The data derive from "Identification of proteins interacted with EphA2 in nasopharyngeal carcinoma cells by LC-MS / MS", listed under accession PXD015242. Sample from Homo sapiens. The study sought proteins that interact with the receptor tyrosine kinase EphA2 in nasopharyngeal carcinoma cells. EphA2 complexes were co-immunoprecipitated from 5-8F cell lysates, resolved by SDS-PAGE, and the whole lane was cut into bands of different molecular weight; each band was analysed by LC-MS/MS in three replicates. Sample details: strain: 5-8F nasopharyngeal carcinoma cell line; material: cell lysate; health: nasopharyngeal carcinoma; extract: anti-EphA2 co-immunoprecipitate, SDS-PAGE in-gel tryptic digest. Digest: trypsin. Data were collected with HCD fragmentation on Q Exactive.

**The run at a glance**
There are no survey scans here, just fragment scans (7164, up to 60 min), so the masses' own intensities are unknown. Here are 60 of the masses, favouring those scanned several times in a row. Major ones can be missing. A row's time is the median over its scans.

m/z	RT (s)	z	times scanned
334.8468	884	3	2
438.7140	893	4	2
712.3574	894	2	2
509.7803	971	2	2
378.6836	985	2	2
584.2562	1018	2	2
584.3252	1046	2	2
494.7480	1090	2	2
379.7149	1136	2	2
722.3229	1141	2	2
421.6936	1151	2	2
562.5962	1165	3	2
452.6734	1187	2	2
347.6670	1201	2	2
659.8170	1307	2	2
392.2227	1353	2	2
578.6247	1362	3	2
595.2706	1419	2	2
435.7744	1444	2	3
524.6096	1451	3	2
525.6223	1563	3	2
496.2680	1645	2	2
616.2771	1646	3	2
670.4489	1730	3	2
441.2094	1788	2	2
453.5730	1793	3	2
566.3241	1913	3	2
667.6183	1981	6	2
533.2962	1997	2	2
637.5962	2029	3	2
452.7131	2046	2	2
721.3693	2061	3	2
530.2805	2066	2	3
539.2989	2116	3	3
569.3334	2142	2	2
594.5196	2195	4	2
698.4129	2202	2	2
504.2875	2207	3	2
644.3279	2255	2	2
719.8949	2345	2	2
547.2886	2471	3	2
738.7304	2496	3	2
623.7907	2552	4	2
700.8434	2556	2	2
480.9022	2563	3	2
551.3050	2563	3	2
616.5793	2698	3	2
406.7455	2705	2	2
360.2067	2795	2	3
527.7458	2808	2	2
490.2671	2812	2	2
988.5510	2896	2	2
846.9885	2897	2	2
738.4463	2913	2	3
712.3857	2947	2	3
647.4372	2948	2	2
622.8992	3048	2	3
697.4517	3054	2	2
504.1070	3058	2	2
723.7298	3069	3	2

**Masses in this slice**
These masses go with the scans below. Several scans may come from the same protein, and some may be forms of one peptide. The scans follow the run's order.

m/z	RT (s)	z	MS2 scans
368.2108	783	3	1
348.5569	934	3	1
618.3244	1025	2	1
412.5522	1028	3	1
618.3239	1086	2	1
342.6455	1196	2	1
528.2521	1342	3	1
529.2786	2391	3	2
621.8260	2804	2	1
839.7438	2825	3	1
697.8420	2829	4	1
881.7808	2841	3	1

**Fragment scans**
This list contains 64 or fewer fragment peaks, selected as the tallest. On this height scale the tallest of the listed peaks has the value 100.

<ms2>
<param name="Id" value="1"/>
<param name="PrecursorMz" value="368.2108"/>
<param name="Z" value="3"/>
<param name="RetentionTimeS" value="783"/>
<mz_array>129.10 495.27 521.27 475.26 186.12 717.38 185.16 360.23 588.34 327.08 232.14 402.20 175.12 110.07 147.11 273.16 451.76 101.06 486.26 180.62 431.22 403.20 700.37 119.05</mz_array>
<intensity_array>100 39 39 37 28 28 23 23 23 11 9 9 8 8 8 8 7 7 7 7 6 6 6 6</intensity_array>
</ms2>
Peaks accounted for: 147.11 -> y1+ +K, 360.23 -> y3+ +GR, 180.62 -> y3++, 475.26 -> y4+ +N(+0.98), 588.34 -> y5+ +I, 717.38 -> y6+ +E, 451.76 -> y8++ +GK, 495.27 -> y9++ +S, 129.10 -> y1-H2O+, 486.26 -> y9-H2O++, 186.12 -> GK internal, 273.16 -> SGK internal
Ranked matches:
1. LSGKEIN(+0.98)GRK: firm
Protein: Serine/arginine-rich splicing factor 5 (SRSF5, Q13243)

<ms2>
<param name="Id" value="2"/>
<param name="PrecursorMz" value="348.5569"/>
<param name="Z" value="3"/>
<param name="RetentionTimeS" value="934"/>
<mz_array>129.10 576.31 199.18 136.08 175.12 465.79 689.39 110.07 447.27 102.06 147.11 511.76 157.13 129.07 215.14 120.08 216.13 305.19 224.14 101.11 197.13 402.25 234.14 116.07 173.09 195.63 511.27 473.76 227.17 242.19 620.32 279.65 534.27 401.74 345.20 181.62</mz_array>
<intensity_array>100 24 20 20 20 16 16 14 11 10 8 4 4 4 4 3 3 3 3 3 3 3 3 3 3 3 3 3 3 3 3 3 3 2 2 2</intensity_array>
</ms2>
Peaks accounted for: 175.12 -> y1+ +R, 195.63 -> y3++ +SK, 447.27 -> y4+ +G, 224.14 -> y4++, 576.31 -> y5+ +E, 689.39 -> y6+ +I, 345.20 -> y6++, 401.74 -> y7++ +L, 465.79 -> y8++ +K, 242.19 -> b2+ +IK, 279.65 -> y5-H2O++, 101.11 -> Imm-K, 102.06 -> Imm-E
Ranked matches:
1. IKLIEGSKR: firm
Protein: Serine/arginine-rich splicing factor 5 (SRSF5, Q13243)

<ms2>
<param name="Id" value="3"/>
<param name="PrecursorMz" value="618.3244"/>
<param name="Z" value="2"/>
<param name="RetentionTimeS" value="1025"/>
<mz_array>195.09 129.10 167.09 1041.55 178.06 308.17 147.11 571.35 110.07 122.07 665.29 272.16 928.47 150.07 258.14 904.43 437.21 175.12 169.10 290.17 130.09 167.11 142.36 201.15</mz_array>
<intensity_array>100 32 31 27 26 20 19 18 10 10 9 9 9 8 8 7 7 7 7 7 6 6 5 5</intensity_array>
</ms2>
Peaks accounted for: 147.11 -> y1+ +K, 290.17 -> y2+ +E(+14.02), 571.35 -> y5+ +PAL, 928.47 -> y8+ +ENN, 1041.55 -> y9+ +L, 195.09 -> b2+ +GH, 308.17 -> b3+ +L, 437.21 -> b4+ +E, 665.29 -> b6+ +NN, 129.10 -> y1-H2O+, 130.09 -> y1-NH3+, 272.16 -> y2-H2O+, 167.09 -> a2+, 169.10 -> PA internal, 110.07 -> Imm-H
Ranked matches:
1. GHLENNPALE(+14.02)K: good
Protein: Large ribosomal subunit protein uL10 (RPLP0, P05388) (or a close relative)

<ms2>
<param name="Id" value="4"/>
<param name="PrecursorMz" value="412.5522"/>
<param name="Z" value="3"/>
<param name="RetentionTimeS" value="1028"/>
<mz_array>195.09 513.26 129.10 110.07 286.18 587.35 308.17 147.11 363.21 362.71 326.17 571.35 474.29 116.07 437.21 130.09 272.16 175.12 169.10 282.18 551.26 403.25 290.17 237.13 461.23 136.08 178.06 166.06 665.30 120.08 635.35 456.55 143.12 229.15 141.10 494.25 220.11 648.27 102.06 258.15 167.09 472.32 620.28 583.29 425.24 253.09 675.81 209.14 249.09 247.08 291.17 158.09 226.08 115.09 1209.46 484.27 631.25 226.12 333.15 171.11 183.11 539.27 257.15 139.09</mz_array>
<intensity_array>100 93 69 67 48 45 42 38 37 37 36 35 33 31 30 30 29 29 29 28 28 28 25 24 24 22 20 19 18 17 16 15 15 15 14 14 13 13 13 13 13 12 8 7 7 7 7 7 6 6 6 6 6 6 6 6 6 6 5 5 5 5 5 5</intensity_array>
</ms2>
Same neutral mass as scan 3, in a different charge state and at about the same time. Recurring here: that scan's b2+, b3+, b4+, b6+, y1+, y2+ and y5+.
Peaks accounted for: 147.11 -> y1+ +K, 290.17 -> y2+ +E(+14.02), 403.25 -> y3+ +L, 474.29 -> y4+ +A, 571.35 -> y5+ +P, 286.18 -> y5++, 195.09 -> b2+ +GH, 308.17 -> b3+ +L, 437.21 -> b4+ +E, 551.26 -> b5+ +N, 665.30 -> b6+ +N, 333.15 -> b6++, 129.10 -> y1-H2O+, 130.09 -> y1-NH3+, 272.16 -> y2-H2O+, 648.27 -> b6-NH3+, 167.09 -> a2+, 141.10 -> PA-CO internal, 169.10 -> PA internal, 229.15 -> LE(+14.02)-CO internal, 257.15 -> LE(+14.02) internal, 282.18 -> PAL internal, 425.24 -> PALE(+14.02) internal, 102.06 -> Imm-E, 110.07 -> Imm-H
Ranked matches:
1. GHLENNPALE(+14.02)K: good
Protein: Large ribosomal subunit protein uL10 (RPLP0, P05388) (or a close relative)

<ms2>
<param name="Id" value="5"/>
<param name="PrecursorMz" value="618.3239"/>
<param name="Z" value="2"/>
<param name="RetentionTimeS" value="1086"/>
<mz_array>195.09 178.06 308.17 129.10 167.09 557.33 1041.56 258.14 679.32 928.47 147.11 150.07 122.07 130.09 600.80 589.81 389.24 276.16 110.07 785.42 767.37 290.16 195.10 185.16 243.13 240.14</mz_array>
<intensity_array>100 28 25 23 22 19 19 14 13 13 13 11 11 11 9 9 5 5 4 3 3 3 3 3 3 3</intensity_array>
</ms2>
Same precursor as scan 3. A modification may sit on another residue here, which would move the fragments between the two sites. Shared peaks include that scan's b2+, b3+, y1+, y8+ and y9+.
Peaks accounted for: 147.11 -> y1+ +K, 276.16 -> y2+ +E, 389.24 -> y3+ +L, 557.33 -> y5+ +PA, 785.42 -> y7+ +NN, 928.47 -> y8+ +E(+14.02), 1041.56 -> y9+ +L, 589.81 -> y10++ +H, 195.09 -> b2+ +GH, 308.17 -> b3+ +L, 679.32 -> b6+ +E(+14.02)NN, 129.10 -> y1-H2O+, 130.09 -> y1-NH3+, 258.14 -> y2-H2O+, 290.16 -> b3-H2O+, 167.09 -> a2+, 243.13 -> LE internal, 110.07 -> Imm-H
Ranked matches:
1. GHLE(+14.02)NNPALEK: good
Protein: Large ribosomal subunit protein uL10 (RPLP0, P05388) (or a close relative)

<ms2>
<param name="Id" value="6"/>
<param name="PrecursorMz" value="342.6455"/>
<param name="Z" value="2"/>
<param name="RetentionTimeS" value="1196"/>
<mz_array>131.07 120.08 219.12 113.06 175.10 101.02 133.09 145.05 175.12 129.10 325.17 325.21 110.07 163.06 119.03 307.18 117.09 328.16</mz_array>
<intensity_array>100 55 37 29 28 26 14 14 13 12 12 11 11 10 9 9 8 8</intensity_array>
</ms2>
Peaks accounted for: no assignments
Ranked matches: unassigned

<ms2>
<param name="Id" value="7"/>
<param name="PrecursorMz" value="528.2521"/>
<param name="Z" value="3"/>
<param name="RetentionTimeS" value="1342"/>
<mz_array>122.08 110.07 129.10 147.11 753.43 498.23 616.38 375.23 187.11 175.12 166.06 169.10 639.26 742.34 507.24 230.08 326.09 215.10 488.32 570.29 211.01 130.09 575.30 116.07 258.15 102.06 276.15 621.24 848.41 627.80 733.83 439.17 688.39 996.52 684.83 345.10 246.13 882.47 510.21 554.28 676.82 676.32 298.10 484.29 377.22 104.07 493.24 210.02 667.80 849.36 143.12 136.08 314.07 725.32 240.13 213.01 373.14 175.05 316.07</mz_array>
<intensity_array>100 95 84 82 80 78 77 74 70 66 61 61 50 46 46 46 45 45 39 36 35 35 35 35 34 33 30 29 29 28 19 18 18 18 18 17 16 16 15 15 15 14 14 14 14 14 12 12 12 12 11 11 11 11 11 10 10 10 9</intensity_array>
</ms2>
Peaks accounted for: 175.12 -> y1+ +R, 375.23 -> y3+ +SL, 488.32 -> y4+ +L, 616.38 -> y5+ +Q, 753.43 -> y6+ +H, 377.22 -> y6++, 882.47 -> y7+ +E, 996.52 -> y8+ +N, 570.29 -> y9++ +E(+14.02), 627.80 -> y10++ +D, 684.83 -> y11++ +N, 742.34 -> y12++ +D, 215.10 -> b2+ +VD, 676.32 -> y11-NH3++, 733.83 -> y12-NH3++, 187.11 -> a2+, 345.10 -> DND internal, 373.14 -> NDE(+14.02) internal, 102.06 -> Imm-E, 110.07 -> Imm-H, 676.82 -> y11-NH3++ isotope
Ranked matches:
1. VDNDE(+14.02)NEHQLSLR: good
Protein: Nucleophosmin (NPM1, P06748)

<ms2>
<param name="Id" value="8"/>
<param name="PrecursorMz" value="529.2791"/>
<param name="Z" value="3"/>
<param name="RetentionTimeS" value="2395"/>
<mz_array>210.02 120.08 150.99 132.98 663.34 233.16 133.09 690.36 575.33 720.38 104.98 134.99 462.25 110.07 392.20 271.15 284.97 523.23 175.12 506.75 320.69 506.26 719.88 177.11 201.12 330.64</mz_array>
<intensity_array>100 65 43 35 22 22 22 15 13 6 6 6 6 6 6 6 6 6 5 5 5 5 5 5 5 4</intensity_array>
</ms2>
Peaks accounted for: 175.12 -> y1+ +R, 462.25 -> y3+ +IC(+71.04), 575.33 -> y4+ +L, 690.36 -> y5+ +D, 663.34 -> y10++, 719.88 -> y11++ +L, 392.20 -> b6++, 506.26 -> b8++ +LD, 233.16 -> a2+, 110.07 -> Imm-H, 120.08 -> Imm-F, 506.75 -> b8++ isotope, 720.38 -> y11++ isotope
Ranked matches:
1. FLNRHDLDLIC(+71.04)R: fair
Protein: Serine/threonine-protein phosphatase PP1-beta catalytic subunit (PPP1CB, P62140), if the peptide is right

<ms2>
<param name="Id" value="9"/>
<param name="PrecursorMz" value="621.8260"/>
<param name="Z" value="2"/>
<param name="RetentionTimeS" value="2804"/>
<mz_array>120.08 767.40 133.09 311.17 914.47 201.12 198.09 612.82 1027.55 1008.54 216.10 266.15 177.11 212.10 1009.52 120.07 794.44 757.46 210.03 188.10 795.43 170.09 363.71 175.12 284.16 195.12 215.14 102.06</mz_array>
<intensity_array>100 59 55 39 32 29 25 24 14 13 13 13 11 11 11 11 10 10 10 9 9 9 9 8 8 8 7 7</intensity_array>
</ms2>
Peaks accounted for: 175.12 -> y1+ +R, 767.40 -> y6+, 914.47 -> y7+ +F, 1027.55 -> y8+ +I, 216.10 -> b3+ +SGA, 198.09 -> b3-H2O+, 311.17 -> b4-H2O+, 188.10 -> a3+, 612.82 -> prec-H2O++, 120.08 -> Imm-F
Ranked matches:
1. SGAIFTKAYQ(+0.98)R: fair
Protein: DNA mismatch repair protein Msh6 (MSH6, P52701), if the peptide is right

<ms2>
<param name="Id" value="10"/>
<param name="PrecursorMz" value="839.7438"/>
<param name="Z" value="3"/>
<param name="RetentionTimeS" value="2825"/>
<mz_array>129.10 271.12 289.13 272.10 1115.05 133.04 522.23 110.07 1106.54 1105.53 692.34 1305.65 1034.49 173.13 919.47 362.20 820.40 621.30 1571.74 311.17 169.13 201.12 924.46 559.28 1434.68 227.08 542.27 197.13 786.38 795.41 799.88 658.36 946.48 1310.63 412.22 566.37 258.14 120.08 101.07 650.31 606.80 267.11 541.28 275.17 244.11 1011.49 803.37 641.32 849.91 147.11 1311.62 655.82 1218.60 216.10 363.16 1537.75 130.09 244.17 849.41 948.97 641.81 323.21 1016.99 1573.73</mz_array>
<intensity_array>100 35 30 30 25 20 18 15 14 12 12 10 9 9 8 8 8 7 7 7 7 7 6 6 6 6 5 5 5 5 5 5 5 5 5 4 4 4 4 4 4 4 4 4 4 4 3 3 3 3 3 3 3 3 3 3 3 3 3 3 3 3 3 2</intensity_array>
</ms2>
Peaks accounted for: 147.11 -> y1+ +K, 275.17 -> y2+ +Q, 362.20 -> y3+ +S, 522.23 -> y4+ +C(+57.02), 621.30 -> y5+ +V, 692.34 -> y6+ +A, 820.40 -> y7+ +Q, 919.47 -> y8+ +V, 1034.49 -> y9+ +D, 1105.53 -> y10+ +A, 1218.60 -> y11+ +L, 1305.65 -> y12+ +S, 1434.68 -> y13+ +E, 1571.74 -> y14+ +H, 786.38 -> y14++, 1016.99 -> y18++, 1115.05 -> y20++ +PV, 289.13 -> b2+ +C(+57.02)K, 946.48 -> b8+, 542.27 -> b9++ +H, 606.80 -> b10++ +E, 650.31 -> b11++ +S, 799.88 -> b14++ +LAD, 849.41 -> b15++ +V, 948.97 -> b17++ +QA, 129.10 -> y1-H2O+, 130.09 -> y1-NH3+, 258.14 -> y2-NH3+, 803.37 -> y7-NH3+, 1106.54 -> y20-NH3++, 271.12 -> b2-H2O+, 272.10 -> b2-NH3+, 133.04 -> a1+, 169.13 -> PV-CO internal, 173.13 -> SL-CO internal, 197.13 -> PV internal, 201.12 -> SL internal, 216.10 -> NT internal, 267.11 -> HE internal, 311.17 -> PVN internal, 363.16 -> NTF internal, 412.22 -> PVNT internal, 559.28 -> PVNTF internal, 658.36 -> PVNTFV internal, 101.07 -> Imm-Q, 110.07 -> Imm-H, 120.08 -> Imm-F, 849.91 -> b15++ isotope
Ranked matches:
1. C(+57.02)KPVNTFVHESLADVQAVC(+57.02)SQK: firm
Protein: Ribonuclease pancreatic (RNASE1, P61823, Bos taurus), a common contaminant

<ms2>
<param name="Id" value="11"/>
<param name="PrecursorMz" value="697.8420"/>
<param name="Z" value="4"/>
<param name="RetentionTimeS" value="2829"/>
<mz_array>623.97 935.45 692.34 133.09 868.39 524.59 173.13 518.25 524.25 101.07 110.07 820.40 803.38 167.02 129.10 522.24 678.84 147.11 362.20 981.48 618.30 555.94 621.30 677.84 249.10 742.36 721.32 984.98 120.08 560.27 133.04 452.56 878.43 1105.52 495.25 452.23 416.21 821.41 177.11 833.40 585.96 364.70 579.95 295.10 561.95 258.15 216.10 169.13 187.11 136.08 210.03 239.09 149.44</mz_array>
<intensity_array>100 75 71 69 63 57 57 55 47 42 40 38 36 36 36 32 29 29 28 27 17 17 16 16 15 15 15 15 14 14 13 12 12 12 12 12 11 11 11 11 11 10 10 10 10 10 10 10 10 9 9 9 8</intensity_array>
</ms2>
Against scan 10, this peptide measures about 271.13 Da heavier. The peaks in common include scan 10's y1+, y3+, y4+, y5+, y6+, y7+ and y10+. Moved by the same mass, divided by the ion's charge: scan 10's b2+ to 560.27 (b4+ here), b9++ to 677.84 (b11++ here), b10++ to 742.36 (b12++ here), b14++ to 935.45 (b16++ here), b15++ to 984.98 (b17++ here).
Peaks accounted for: 147.11 -> y1+ +K, 362.20 -> y3+ +SQ, 522.24 -> y4+ +C(+57.02), 621.30 -> y5+ +V, 692.34 -> y6+ +A, 820.40 -> y7+ +Q, 1105.52 -> y10+ +ADV, 524.59 -> y14+++, 560.27 -> b4+, 677.84 -> b11++, 452.23 -> b11+++, 742.36 -> b12++ +E, 495.25 -> b12+++, 524.25 -> b13+++ +S, 561.95 -> b14+++ +L, 935.45 -> b16++ +AD, 623.97 -> b16+++, 984.98 -> b17++ +V, 129.10 -> y1-H2O+, 258.15 -> y2-NH3+, 803.38 -> y7-NH3+, 833.40 -> b14-H2O++, 216.10 -> NT internal, 101.07 -> Imm-Q, 110.07 -> Imm-H, 120.08 -> Imm-F, 133.04 -> Imm-C(cam), 452.56 -> b11+++ isotope
Ranked matches:
1. DRC(+57.02)KPVNTFVHESLADVQAVC(+57.02)SQK: firm
Protein: Ribonuclease pancreatic (RNASE1, P61823, Bos taurus), a common contaminant

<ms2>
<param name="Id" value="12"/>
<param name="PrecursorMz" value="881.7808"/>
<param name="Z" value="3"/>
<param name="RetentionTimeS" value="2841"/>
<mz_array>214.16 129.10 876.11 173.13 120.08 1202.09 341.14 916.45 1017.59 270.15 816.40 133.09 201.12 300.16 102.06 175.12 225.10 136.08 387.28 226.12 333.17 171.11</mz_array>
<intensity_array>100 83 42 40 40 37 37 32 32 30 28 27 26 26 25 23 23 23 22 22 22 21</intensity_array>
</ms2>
Peaks accounted for: no assignments
Ranked matches: none found

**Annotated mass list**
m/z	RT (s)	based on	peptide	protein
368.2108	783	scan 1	LSGKEIN(+0.98)GRK	SRSF5
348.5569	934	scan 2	IKLIEGSKR	SRSF5
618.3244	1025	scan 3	GHLENNPALE(+14.02)K	RPLP0 (or a close relative)
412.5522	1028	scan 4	GHLENNPALE(+14.02)K	RPLP0 (or a close relative)
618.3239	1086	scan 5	GHLE(+14.02)NNPALEK	RPLP0 (or a close relative)
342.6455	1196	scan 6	unlabelled	-
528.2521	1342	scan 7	VDNDE(+14.02)NEHQLSLR	NPM1
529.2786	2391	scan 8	FLNRHDLDLIC(+71.04)R (uncertain)	PPP1CB, if the peptide is right
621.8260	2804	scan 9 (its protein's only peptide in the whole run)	SGAIFTKAYQ(+0.98)R (uncertain)	MSH6, if the peptide is right (rests on one peptide)
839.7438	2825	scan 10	C(+57.02)KPVNTFVHESLADVQAVC(+57.02)SQK	RNASE1 of Bos taurus, a contaminant
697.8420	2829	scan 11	DRC(+57.02)KPVNTFVHESLADVQAVC(+57.02)SQK	RNASE1 of Bos taurus, a contaminant
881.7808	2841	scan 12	unlabelled	-

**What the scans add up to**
- Scans 1 and 2: 2 peptides of Serine/arginine-rich splicing factor 5 (SRSF5, Q13243). These scans cover residues 164-182 of its 272 residues.
- Scans 10 and 11: 2 peptides of Ribonuclease pancreatic (RNASE1, P61823, Bos taurus), a common contaminant. These scans cover residues 64-87 of its 150 residues.